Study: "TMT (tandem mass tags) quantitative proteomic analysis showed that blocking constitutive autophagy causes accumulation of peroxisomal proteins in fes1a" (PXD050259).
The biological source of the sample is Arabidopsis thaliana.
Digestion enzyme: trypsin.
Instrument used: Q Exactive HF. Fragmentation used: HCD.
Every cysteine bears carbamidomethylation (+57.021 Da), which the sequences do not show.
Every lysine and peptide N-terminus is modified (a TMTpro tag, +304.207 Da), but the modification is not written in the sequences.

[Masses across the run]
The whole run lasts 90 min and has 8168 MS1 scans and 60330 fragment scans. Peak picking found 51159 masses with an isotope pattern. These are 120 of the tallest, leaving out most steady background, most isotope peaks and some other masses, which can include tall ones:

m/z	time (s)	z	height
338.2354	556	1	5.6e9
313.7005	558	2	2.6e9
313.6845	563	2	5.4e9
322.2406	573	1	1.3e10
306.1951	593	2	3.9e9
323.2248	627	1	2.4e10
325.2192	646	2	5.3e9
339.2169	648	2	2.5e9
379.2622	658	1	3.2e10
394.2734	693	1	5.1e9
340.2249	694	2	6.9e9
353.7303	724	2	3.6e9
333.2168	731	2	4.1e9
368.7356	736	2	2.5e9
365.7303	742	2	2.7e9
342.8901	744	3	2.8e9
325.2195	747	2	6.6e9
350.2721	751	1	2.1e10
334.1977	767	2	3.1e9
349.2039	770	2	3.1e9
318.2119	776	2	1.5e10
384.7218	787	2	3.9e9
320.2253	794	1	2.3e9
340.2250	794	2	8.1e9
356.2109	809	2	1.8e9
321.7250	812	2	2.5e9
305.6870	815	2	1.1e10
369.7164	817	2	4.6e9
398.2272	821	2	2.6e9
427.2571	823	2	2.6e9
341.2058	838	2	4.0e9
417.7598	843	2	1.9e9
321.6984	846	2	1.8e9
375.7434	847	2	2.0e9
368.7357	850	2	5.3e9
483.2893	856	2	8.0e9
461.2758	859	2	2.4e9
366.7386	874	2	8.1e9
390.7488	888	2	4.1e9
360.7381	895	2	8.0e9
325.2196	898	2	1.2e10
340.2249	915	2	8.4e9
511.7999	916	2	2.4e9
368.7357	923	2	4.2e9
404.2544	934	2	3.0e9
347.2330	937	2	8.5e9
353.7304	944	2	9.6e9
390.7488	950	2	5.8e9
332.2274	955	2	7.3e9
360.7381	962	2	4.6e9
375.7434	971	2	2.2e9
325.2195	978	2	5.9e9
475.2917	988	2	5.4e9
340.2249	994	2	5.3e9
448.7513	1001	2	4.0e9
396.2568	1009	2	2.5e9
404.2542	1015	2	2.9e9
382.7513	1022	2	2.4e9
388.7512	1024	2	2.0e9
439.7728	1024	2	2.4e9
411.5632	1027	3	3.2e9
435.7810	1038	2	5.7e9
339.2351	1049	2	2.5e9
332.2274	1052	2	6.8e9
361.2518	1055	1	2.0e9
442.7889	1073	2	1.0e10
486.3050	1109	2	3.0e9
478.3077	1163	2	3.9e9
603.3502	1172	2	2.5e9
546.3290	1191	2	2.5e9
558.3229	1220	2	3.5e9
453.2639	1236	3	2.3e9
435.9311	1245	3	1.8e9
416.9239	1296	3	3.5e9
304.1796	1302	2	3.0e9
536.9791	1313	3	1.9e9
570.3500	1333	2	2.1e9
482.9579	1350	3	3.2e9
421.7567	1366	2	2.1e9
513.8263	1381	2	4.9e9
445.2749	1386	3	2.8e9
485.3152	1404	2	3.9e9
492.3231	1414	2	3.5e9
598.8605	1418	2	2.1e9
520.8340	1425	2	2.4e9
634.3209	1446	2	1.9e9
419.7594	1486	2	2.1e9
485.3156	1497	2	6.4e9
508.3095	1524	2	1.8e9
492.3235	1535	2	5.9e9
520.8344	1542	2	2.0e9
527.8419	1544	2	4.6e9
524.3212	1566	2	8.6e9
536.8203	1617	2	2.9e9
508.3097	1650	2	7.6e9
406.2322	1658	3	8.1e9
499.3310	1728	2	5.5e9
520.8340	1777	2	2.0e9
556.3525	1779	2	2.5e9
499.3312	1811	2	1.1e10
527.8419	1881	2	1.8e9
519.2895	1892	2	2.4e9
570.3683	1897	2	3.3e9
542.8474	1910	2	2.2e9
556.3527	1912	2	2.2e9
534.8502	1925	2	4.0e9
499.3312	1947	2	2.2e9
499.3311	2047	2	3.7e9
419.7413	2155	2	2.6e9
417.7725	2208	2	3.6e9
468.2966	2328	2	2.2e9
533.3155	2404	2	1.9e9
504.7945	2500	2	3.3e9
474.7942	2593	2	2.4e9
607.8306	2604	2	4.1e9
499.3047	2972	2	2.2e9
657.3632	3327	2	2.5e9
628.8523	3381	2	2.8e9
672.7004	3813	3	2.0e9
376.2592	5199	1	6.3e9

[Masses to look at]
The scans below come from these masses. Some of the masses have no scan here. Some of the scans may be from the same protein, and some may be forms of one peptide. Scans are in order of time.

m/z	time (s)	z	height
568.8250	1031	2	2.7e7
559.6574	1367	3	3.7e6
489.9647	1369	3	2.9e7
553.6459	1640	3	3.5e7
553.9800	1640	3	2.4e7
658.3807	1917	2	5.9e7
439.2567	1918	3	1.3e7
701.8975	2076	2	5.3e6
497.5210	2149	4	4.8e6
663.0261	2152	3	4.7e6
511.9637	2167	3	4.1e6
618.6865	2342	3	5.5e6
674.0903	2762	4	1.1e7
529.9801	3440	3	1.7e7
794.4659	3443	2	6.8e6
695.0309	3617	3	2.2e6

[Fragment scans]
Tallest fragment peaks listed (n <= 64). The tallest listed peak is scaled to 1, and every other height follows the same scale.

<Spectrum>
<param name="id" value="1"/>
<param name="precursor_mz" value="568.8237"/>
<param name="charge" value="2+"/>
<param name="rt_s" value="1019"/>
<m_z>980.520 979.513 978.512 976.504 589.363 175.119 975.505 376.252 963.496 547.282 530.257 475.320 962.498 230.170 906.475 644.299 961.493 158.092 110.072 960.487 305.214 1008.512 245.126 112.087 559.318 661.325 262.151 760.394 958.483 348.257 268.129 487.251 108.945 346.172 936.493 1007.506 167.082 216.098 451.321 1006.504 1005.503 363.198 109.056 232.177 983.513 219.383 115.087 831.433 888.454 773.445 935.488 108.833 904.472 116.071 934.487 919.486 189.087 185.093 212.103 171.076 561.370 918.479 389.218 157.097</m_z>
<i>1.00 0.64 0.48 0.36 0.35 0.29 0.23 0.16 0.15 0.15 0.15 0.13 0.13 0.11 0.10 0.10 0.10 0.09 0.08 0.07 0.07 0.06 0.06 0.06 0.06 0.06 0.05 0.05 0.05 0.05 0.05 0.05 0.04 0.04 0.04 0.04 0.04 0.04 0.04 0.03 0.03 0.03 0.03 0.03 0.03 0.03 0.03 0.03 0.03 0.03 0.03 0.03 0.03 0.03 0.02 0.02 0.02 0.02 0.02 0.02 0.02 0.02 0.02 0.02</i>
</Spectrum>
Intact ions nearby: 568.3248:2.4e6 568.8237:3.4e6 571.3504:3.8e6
Peptide call: AVNPSTSR as its M+1 isotope, 0.99
From: GEM-like protein 1 (FIP1, Q9SE96)
Peak identities: {"175.119": "y1", "262.151": "y2", "363.198": "y3", "547.282": "y5", "661.325": "y6", "760.394": "y7", "376.252": "b1", "475.320": "b2", "589.363": "b3", "773.445": "b5", "158.092": "y1-NH3", "245.126": "y2-NH3", "346.172": "y3-NH3", "530.257": "y5-NH3", "644.299": "y6-NH3", "348.257": "a1", "561.370": "a3", "559.318": "precursor-H2O²⁺", "112.087": "imm R-NH3", "305.214": "cleaved tag"}

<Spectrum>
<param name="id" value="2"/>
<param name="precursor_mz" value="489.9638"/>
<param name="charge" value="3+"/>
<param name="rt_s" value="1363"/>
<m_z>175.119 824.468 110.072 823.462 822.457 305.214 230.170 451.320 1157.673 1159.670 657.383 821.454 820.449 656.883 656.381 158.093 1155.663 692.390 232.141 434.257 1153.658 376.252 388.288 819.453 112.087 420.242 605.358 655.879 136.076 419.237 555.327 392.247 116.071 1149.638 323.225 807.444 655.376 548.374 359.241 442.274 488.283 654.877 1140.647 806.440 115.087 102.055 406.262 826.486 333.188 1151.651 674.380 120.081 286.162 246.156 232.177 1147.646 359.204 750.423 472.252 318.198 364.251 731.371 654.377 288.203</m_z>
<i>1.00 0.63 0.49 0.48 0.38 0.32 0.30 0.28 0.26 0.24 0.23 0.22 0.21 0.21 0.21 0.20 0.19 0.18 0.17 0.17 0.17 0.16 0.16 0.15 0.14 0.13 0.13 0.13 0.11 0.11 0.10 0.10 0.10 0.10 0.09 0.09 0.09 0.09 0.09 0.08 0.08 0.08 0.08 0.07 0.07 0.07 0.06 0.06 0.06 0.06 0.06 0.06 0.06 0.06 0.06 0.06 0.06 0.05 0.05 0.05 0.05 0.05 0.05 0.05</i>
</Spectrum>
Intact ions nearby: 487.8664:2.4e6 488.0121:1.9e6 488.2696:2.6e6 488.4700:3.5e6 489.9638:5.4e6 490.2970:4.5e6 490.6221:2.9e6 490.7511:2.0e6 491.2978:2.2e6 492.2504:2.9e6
Peptide call: KNEELAR, 0.99
From: Pescadillo homolog (PES, Q9LYK7)
Peak identities: {"175.119": "y1", "246.156": "y2", "359.241": "y3", "488.283": "y4", "731.371": "y6", "555.327": "b4²⁺", "158.093": "y1-NH3", "102.055": "imm E", "112.087": "imm R-NH3", "305.214": "cleaved tag"}

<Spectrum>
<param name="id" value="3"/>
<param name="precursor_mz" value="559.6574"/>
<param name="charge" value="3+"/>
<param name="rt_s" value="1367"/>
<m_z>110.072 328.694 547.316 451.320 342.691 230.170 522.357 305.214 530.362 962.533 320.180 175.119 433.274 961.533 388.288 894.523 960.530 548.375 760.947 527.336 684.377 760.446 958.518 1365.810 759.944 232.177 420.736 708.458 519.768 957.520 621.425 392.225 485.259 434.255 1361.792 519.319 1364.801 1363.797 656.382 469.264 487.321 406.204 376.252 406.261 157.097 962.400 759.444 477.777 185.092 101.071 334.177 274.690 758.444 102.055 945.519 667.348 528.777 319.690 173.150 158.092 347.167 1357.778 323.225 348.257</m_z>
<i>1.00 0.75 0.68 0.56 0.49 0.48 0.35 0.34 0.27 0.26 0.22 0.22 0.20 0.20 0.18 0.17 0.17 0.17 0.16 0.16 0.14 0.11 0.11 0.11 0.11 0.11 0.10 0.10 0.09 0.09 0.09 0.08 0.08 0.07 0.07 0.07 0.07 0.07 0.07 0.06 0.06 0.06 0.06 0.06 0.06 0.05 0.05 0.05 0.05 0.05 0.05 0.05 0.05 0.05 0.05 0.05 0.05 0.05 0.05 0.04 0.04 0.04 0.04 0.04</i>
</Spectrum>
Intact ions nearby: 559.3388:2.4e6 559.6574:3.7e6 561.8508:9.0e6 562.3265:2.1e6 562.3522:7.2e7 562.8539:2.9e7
Peptide call: QNHVGESVAK, 0.99
From: Zinc finger CCCH domain-containing protein 41 (At3g27700, Q9LVX1)
Peak identities: {"451.320": "y1", "522.357": "y2", "621.425": "y3", "708.458": "y4", "894.523": "y6", "433.274": "b1", "547.316": "b2", "684.377": "b3", "342.691": "b3²⁺", "392.225": "b4²⁺", "420.736": "b5²⁺", "485.259": "b6²⁺", "528.777": "b7²⁺", "667.348": "b3-NH3", "334.177": "b3-NH3²⁺", "519.768": "b7-H2O²⁺", "519.319": "a2", "656.382": "a3", "157.097": "internal VG", "101.071": "imm Q", "102.055": "imm E", "110.072": "imm H", "305.214": "cleaved tag"}

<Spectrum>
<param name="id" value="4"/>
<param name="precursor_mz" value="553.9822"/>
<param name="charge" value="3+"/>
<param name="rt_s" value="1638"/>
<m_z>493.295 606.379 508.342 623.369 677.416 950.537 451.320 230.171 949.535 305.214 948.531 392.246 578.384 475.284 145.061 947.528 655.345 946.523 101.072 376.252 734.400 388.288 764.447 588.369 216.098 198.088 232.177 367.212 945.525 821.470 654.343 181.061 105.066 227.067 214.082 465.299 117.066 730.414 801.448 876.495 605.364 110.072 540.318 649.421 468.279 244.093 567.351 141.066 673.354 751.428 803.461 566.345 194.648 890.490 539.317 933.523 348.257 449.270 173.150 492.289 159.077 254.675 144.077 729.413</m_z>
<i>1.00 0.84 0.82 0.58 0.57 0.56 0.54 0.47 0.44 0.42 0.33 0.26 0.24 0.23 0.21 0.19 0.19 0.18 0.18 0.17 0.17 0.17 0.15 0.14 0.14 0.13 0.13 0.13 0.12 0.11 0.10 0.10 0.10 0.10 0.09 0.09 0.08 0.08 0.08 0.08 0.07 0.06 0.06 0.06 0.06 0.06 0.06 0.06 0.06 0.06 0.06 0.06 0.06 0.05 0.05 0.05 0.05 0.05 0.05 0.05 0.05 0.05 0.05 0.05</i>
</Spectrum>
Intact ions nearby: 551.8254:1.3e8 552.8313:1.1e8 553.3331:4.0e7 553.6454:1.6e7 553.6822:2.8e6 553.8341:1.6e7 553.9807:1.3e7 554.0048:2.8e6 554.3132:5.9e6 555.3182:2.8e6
Peptide call: STIASGSQDGK as its M+1 isotope, 0.99
From: Protein transport protein SEC13 homolog B (SEC13B, O64740)
Peak identities: {"451.320": "y1", "508.342": "y2", "254.675": "y2²⁺", "623.369": "y3", "751.428": "y4", "392.246": "b1", "493.295": "b2", "606.379": "b3", "677.416": "b4", "764.447": "b5", "821.470": "b6", "605.364": "y3-H2O", "734.400": "y4-NH3", "367.212": "y4-H2O²⁺", "475.284": "b2-H2O", "588.369": "b3-H2O", "803.461": "b6-H2O", "890.490": "b7-H2O", "465.299": "a2", "578.384": "a3", "649.421": "a4", "117.066": "internal SG-CO", "141.066": "internal AS-H2O", "145.061": "internal SG", "159.077": "internal AS", "198.088": "internal SQ-H2O", "216.098": "internal SQ", "244.093": "internal QD", "101.072": "imm Q", "305.214": "cleaved tag"}

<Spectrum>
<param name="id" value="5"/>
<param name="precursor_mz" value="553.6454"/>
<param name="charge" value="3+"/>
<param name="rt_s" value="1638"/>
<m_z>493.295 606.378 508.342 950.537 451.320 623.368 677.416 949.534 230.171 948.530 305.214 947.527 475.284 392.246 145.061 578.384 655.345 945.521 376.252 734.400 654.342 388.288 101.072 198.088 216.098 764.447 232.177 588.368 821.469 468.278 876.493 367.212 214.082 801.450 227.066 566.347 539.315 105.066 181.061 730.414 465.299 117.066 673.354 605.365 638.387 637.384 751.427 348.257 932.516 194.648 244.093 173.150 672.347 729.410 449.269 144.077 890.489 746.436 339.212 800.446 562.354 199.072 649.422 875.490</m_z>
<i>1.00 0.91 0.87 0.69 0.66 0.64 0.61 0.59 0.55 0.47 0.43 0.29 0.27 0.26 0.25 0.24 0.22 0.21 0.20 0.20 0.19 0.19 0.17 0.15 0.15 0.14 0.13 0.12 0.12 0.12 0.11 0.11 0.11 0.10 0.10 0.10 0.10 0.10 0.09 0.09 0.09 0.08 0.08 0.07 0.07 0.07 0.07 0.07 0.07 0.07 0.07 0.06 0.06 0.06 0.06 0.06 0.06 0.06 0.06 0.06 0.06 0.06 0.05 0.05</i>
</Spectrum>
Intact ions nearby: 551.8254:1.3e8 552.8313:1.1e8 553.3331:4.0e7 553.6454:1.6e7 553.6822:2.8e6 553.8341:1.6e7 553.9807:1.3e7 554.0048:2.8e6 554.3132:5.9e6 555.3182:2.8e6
Peptide call: STIASGSQDGK, 0.99
From: Protein transport protein SEC13 homolog B (SEC13B, O64740)
Peak identities: {"451.320": "y1", "508.342": "y2", "623.368": "y3", "751.427": "y4", "392.246": "b1", "493.295": "b2", "606.378": "b3", "677.416": "b4", "764.447": "b5", "821.469": "b6", "734.400": "y4-NH3", "367.212": "y4-H2O²⁺", "475.284": "b2-H2O", "588.368": "b3-H2O", "746.436": "b5-H2O", "890.489": "b7-H2O", "465.299": "a2", "578.384": "a3", "649.422": "a4", "117.066": "internal SG-CO", "145.061": "internal SG", "198.088": "internal SQ-H2O", "216.098": "internal SQ", "244.093": "internal QD", "101.072": "imm Q", "305.214": "cleaved tag"}

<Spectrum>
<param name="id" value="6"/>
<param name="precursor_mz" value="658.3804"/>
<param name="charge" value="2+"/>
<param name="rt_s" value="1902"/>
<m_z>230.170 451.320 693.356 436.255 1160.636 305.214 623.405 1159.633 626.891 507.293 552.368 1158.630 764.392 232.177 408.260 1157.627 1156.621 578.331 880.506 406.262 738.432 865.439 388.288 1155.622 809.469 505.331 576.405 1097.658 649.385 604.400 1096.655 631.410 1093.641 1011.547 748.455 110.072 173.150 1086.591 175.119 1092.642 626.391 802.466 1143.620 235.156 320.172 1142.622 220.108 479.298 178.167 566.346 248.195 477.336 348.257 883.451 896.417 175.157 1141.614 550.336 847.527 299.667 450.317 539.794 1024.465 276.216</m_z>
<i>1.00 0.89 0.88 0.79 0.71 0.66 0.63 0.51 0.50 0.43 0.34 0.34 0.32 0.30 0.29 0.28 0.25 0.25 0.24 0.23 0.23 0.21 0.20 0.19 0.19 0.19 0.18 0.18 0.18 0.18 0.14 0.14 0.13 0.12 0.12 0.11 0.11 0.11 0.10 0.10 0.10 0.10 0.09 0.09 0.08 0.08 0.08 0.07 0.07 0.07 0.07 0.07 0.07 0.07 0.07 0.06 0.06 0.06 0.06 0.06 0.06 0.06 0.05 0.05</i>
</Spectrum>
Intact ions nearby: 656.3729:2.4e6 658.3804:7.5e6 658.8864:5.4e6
Peptide call: MAADATK, 0.99
From: GEM-like protein 1 (FIP1, Q9SE96)
Peak identities: {"451.320": "y1", "552.368": "y2", "623.405": "y3", "738.432": "y4", "809.469": "y5", "880.506": "y6", "436.255": "b1", "507.293": "b2", "578.331": "b3", "693.356": "b4", "764.392": "b5", "865.439": "b6", "408.260": "a1", "479.298": "a2", "550.336": "a3", "305.214": "cleaved tag"}

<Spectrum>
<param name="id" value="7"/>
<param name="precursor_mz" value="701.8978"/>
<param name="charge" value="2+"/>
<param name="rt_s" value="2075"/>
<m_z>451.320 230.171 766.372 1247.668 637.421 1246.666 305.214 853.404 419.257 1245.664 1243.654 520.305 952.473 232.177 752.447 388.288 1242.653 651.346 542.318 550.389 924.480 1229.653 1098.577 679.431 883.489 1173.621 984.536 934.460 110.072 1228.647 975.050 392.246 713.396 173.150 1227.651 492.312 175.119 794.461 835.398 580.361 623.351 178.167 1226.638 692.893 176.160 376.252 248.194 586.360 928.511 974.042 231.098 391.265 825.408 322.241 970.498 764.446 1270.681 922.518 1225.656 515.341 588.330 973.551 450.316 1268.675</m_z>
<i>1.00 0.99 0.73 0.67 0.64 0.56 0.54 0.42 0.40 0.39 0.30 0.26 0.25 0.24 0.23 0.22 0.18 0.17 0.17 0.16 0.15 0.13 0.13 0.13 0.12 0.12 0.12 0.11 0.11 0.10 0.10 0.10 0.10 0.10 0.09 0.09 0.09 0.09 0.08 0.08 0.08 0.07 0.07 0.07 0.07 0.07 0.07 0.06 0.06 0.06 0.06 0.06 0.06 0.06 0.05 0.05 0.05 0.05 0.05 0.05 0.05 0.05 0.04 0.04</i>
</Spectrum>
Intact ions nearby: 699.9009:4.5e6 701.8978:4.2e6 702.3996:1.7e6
Peptide call: NTMDSVK, 0.99
From: GEM-like protein 1 (FIP1, Q9SE96)
Peak identities: {"451.320": "y1", "550.389": "y2", "637.421": "y3", "752.447": "y4", "883.489": "y5", "984.536": "y6", "419.257": "b1", "520.305": "b2", "651.346": "b3", "766.372": "b4", "853.404": "b5", "952.473": "b6", "835.398": "b5-H2O", "934.460": "b6-H2O", "391.265": "a1", "492.312": "a2", "623.351": "a3", "825.408": "a5", "924.480": "a6", "692.893": "precursor-H2O²⁺", "305.214": "cleaved tag"}

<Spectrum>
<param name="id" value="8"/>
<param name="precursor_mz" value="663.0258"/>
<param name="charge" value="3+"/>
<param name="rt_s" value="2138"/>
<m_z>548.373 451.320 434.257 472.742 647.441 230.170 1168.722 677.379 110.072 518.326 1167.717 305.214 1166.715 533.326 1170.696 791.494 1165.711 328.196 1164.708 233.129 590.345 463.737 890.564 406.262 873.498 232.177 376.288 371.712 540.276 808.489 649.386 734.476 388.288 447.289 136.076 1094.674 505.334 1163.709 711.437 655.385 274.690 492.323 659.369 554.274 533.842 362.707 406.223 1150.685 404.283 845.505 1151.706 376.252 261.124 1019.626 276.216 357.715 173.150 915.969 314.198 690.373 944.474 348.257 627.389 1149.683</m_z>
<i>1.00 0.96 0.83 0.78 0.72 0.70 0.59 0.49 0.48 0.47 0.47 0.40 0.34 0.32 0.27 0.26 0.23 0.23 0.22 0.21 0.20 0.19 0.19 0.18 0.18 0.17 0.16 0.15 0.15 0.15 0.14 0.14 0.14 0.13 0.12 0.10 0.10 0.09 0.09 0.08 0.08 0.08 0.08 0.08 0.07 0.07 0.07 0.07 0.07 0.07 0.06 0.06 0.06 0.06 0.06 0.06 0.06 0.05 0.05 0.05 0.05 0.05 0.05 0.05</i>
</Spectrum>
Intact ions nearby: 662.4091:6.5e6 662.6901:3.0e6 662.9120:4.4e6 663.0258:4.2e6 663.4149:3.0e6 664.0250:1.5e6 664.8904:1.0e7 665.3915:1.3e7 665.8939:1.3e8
Peptide call: AAAHSSDYAPYPK as its M+1 isotope, 0.99
From: GEM-like protein 1 (FIP1, Q9SE96)
Peak identities: {"451.320": "y1", "548.373": "y2", "274.690": "y2²⁺", "711.437": "y3", "808.489": "y4", "376.252": "b1", "447.289": "b2", "518.326": "b3", "655.385": "b4", "328.196": "b4²⁺", "371.712": "b5²⁺", "944.474": "b7", "472.742": "b7²⁺", "554.274": "b8²⁺", "362.707": "b5-H2O²⁺", "406.223": "b6-H2O²⁺", "463.737": "b7-H2O²⁺", "348.257": "a1", "627.389": "a4", "110.072": "imm H", "136.076": "imm Y", "305.214": "cleaved tag"}

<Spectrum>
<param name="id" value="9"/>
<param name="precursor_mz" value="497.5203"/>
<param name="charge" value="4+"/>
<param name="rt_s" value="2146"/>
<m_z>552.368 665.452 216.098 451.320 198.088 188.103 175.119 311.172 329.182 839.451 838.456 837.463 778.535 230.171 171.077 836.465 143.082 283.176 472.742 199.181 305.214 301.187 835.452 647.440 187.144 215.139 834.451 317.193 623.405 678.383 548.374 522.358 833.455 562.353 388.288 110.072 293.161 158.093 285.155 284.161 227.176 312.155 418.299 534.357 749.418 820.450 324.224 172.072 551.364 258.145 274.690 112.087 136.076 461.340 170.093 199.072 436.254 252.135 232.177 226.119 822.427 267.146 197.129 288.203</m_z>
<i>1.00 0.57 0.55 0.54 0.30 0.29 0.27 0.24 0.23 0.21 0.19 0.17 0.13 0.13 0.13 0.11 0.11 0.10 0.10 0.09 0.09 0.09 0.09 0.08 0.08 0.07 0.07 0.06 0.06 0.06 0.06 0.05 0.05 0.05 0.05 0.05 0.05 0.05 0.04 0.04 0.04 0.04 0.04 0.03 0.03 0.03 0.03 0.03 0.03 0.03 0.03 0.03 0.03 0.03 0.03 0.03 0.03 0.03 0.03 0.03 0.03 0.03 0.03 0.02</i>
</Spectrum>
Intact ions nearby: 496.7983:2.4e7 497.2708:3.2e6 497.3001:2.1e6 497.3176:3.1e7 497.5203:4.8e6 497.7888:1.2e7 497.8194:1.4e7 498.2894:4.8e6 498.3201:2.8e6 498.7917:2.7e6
Peptide call: none found

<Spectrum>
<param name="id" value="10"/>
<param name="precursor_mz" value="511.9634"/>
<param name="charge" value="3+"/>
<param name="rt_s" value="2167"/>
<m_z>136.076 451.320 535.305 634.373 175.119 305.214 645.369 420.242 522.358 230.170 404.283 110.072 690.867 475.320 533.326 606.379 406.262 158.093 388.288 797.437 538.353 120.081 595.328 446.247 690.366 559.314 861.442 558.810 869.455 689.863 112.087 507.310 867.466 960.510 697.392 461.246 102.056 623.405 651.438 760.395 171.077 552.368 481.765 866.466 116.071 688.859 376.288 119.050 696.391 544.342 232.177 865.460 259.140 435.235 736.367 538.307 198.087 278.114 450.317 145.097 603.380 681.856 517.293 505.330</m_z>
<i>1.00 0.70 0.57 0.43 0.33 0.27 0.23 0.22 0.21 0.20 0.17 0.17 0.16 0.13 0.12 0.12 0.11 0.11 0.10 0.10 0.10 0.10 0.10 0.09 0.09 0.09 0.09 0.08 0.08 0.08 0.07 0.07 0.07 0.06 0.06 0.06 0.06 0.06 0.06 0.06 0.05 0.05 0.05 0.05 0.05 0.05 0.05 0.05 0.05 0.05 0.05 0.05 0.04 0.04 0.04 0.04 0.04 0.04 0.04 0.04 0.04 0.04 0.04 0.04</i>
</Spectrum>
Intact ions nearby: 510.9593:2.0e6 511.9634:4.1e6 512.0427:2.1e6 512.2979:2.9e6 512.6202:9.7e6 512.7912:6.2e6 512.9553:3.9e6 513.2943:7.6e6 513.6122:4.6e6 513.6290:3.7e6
Peptide call: TEVYNTAK, 0.95
From: Beta-galactosidase 4 (BGAL4, Q9SCV8)
Peak identities: {"451.320": "y1", "522.358": "y2", "623.405": "y3", "406.262": "b1", "535.305": "b2", "634.373": "b3", "797.437": "b4", "505.330": "y2-NH3", "517.293": "b2-H2O", "507.310": "a2", "606.379": "a3", "278.114": "internal YN", "102.056": "imm E", "136.076": "imm Y", "305.214": "cleaved tag"}

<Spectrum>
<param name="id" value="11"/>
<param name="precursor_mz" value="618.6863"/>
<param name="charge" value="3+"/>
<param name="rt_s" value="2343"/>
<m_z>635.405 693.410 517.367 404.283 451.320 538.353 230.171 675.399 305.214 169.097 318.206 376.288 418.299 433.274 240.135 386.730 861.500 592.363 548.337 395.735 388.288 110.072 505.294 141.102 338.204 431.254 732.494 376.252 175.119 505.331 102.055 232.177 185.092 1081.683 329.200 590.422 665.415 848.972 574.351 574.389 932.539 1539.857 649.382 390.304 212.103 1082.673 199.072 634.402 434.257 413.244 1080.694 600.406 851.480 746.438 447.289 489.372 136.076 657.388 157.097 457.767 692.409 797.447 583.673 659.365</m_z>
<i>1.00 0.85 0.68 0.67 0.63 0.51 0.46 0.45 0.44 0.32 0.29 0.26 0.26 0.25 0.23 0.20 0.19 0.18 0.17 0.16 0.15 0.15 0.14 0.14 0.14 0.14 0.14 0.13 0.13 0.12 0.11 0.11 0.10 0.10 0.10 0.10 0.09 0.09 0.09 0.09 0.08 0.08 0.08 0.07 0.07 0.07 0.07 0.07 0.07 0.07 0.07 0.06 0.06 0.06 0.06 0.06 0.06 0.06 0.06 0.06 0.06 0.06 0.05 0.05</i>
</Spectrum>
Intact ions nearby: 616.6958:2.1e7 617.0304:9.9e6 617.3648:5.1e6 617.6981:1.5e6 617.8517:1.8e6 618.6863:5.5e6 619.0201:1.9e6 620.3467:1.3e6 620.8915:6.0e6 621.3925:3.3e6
Peptide call: ISSTPAAASEPSK, 0.99
From: GEM-like protein 1 (FIP1, Q9SE96)
Peak identities: {"451.320": "y1", "538.353": "y2", "635.405": "y3", "318.206": "y3²⁺", "851.480": "y5", "418.299": "b1", "505.331": "b2", "592.363": "b3", "693.410": "b4", "861.500": "b6", "932.539": "b7", "746.438": "y4-H2O", "574.351": "b3-H2O", "675.399": "b4-H2O", "390.304": "a1", "665.415": "a4", "141.102": "internal PA-CO", "157.097": "internal PS-CO", "169.097": "internal PA", "185.092": "internal PS", "240.135": "internal PAA", "102.055": "imm E", "305.214": "cleaved tag"}

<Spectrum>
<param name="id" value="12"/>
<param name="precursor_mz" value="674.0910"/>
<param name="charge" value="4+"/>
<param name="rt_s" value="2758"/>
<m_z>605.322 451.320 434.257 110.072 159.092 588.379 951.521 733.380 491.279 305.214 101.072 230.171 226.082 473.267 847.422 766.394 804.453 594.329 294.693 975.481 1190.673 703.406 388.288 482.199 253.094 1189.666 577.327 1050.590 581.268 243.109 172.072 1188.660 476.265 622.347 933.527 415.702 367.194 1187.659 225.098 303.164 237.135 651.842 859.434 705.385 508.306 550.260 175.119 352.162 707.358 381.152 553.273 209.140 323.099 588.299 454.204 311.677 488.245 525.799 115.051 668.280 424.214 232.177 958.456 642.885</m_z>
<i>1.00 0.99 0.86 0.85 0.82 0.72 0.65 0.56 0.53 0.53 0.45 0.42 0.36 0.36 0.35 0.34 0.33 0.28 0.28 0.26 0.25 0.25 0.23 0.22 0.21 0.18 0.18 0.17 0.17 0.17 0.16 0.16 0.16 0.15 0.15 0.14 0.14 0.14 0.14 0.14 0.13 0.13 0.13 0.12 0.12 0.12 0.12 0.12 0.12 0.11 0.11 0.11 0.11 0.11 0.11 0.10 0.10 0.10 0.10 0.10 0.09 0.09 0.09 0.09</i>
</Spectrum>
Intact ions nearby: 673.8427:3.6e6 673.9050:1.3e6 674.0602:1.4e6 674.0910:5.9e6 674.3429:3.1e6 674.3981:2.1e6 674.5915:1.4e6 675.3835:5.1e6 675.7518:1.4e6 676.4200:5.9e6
Peptide call: EGNQNQWTQDHVFTDHK as its M+1 isotope, 0.99
From: Protein transport protein SEC13 homolog B (SEC13B, O64740)
Peak identities: {"451.320": "y1", "588.379": "y2", "294.693": "y2²⁺", "703.406": "y3", "804.453": "y4", "951.521": "y5", "476.265": "y5²⁺", "1050.590": "y6", "525.799": "y6²⁺", "1187.659": "y7", "594.329": "y7²⁺", "651.842": "y8²⁺", "766.394": "y10²⁺", "859.434": "y11²⁺", "434.257": "b1", "491.279": "b2", "605.322": "b3", "733.380": "b4", "847.422": "b5", "975.481": "b6", "707.358": "y9-NH3²⁺", "473.267": "b2-H2O", "588.299": "b3-NH3", "958.456": "b6-NH3", "577.327": "a3", "705.385": "a4", "172.072": "internal GN", "209.140": "internal HV-CO", "225.098": "internal DH-CO", "237.135": "internal HV", "243.109": "internal NQ", "253.094": "internal DH", "352.162": "internal DHV", "381.152": "internal QDH", "482.199": "internal TQDH", "101.072": "imm Q", "110.072": "imm H", "159.092": "imm W", "305.214": "cleaved tag", "1188.660": "y7 13C", "1189.666": "y7 13C2", "1190.673": "y7 13C3"}

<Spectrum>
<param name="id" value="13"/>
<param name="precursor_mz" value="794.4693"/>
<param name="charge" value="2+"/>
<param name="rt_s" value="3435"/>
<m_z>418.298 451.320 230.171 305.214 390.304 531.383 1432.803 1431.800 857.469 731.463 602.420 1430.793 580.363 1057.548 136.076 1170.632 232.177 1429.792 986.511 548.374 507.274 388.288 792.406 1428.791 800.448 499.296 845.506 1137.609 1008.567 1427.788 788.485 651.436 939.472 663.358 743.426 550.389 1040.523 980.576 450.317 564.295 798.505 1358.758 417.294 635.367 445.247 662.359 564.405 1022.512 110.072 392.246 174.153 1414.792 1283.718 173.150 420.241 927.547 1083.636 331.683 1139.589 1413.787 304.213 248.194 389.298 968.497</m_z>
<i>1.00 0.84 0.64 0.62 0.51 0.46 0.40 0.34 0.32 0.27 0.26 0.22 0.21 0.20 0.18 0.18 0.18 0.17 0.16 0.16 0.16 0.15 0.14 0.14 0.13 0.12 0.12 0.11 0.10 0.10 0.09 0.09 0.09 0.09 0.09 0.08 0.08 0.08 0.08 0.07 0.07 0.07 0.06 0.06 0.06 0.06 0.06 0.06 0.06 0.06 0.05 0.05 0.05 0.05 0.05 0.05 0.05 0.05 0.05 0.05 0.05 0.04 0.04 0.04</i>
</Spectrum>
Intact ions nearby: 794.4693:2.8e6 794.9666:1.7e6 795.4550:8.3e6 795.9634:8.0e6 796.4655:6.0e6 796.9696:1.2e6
Peptide call: ILAEGGYEK, 0.99
From: GEM-like protein 1 (FIP1, Q9SE96)
Peak identities: {"451.320": "y1", "580.363": "y2", "743.426": "y3", "800.448": "y4", "857.469": "y5", "986.511": "y6", "1057.548": "y7", "1170.632": "y8", "418.298": "b1", "531.383": "b2", "602.420": "b3", "731.463": "b4", "788.485": "b5", "845.506": "b6", "1008.567": "b7", "1137.609": "b8", "968.497": "y6-H2O", "1040.523": "y7-NH3", "390.304": "a1", "980.576": "a7", "136.076": "imm Y", "305.214": "cleaved tag"}
Probable second peptide in the scan: SDGVEFTVK (2+), giving b2 507.274, y2 550.389, b3 564.295, y3 651.436, b5 792.406, y4 798.505, y5 927.547, b6 939.472, y7 1083.636, b8 1139.589

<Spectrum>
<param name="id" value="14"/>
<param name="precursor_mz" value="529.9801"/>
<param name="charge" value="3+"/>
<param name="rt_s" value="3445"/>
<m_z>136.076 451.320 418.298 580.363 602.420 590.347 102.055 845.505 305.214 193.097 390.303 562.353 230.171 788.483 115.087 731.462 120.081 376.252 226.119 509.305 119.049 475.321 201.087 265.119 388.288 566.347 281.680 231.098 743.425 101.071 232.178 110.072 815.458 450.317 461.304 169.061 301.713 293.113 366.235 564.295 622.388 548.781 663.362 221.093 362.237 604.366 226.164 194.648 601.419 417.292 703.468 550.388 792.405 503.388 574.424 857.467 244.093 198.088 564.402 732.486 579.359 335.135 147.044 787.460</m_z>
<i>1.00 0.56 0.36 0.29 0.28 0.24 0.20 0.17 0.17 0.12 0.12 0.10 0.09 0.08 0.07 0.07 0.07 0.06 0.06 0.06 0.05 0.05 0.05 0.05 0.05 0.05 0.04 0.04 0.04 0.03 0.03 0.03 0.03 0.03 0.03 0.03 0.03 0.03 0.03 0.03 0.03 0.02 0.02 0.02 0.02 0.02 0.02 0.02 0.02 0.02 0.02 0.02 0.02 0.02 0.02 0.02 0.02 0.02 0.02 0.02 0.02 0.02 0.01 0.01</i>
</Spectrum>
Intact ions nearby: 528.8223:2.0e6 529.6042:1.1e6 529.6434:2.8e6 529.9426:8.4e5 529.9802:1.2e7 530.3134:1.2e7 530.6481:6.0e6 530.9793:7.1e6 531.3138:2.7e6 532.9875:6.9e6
Same neutral mass as scan 13, in a different charge state and at about the same time. The peaks in common include that scan's b3, b4, b5, b6, y1, y2, y3 and y5.
Peptide call: ILAEGGYEK, 0.99
From: GEM-like protein 1 (FIP1, Q9SE96)
Peak identities: {"451.320": "y1", "226.164": "y1²⁺", "580.363": "y2", "743.425": "y3", "857.467": "y5", "418.298": "b1", "602.420": "b3", "731.462": "b4", "788.483": "b5", "845.505": "b6", "562.353": "y2-H2O", "281.680": "y2-H2O²⁺", "390.303": "a1", "503.388": "a2", "574.424": "a3", "703.468": "a4", "193.097": "internal GY-CO", "201.087": "internal AE", "221.093": "internal GY", "244.093": "internal EGG", "265.119": "internal YE-CO", "293.113": "internal YE", "102.055": "imm E", "136.076": "imm Y", "305.214": "cleaved tag"}

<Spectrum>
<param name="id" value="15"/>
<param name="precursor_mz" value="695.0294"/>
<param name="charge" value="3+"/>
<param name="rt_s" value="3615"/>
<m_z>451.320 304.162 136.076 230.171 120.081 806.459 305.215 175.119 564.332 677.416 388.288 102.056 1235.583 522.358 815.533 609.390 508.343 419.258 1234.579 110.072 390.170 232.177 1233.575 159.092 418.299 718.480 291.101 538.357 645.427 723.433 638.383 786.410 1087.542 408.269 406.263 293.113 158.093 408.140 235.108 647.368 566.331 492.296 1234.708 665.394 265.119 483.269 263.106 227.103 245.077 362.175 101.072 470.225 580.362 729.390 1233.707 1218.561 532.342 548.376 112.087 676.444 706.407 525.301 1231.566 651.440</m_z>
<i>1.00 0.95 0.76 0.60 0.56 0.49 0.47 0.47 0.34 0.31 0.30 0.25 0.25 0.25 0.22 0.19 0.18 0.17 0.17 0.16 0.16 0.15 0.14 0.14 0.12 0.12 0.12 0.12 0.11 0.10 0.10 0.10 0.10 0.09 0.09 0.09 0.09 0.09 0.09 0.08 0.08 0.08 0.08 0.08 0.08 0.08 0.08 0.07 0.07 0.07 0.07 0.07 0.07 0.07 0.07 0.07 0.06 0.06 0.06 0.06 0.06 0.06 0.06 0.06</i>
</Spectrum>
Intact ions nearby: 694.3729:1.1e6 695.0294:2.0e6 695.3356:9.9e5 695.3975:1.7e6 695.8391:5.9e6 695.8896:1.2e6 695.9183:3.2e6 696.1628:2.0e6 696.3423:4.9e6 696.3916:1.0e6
Peptide call: TSALEYEDFNSAK, 0.90
From: Translation initiation factor eIF2B subunit alpha (At1g72340, A0A1P8AVS2)
Peak identities: {"451.320": "y1", "522.358": "y2", "609.390": "y3", "723.433": "y4", "406.263": "b1", "564.332": "b3", "677.416": "b4", "806.459": "b5", "706.407": "y4-NH3", "408.140": "internal YED", "102.056": "imm E", "120.081": "imm F", "136.076": "imm Y", "305.215": "cleaved tag"}

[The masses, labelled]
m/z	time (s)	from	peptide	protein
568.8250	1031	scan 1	AVNPSTSR as its M+1 isotope	FIP1
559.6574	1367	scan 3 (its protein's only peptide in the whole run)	QNHVGESVAK	At3g27700 (rests on one peptide)
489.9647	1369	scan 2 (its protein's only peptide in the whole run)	KNEELAR	PES (rests on one peptide)
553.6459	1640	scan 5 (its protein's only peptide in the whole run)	STIASGSQDGK	SEC13B (rests on one peptide)
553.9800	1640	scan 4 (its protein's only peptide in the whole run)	STIASGSQDGK as its M+1 isotope	SEC13B (rests on one peptide)
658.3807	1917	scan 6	MAADATK	FIP1
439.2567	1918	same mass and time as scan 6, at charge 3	MAADATK	FIP1
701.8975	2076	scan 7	NTMDSVK	FIP1
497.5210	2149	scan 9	unassigned	-
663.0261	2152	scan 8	AAAHSSDYAPYPK as its M+1 isotope	FIP1
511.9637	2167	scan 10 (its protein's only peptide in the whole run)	TEVYNTAK	BGAL4 (rests on one peptide)
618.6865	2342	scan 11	ISSTPAAASEPSK	FIP1
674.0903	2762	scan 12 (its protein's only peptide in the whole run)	EGNQNQWTQDHVFTDHK as its M+1 isotope	SEC13B (rests on one peptide)
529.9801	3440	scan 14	ILAEGGYEK	FIP1
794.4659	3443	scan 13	ILAEGGYEK	FIP1
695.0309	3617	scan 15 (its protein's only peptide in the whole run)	TSALEYEDFNSAK	Translation initiation factor eIF2B subunit alpha (A0A1P8AVS2) (rests on one peptide)

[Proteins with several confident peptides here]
- Scans 1, 6, 7, 8, 11, 13 and 14: 6 peptides of GEM-like protein 1 (FIP1, Q9SE96). These scans cover residues 12-37, 76-82, 91-97, 130-138 and 210-217 of its 259 residues.
- Scans 4, 5 and 12: 2 peptides of Protein transport protein SEC13 homolog B (SEC13B, O64740). These scans cover residues 87-103 and 227-237 of its 302 residues.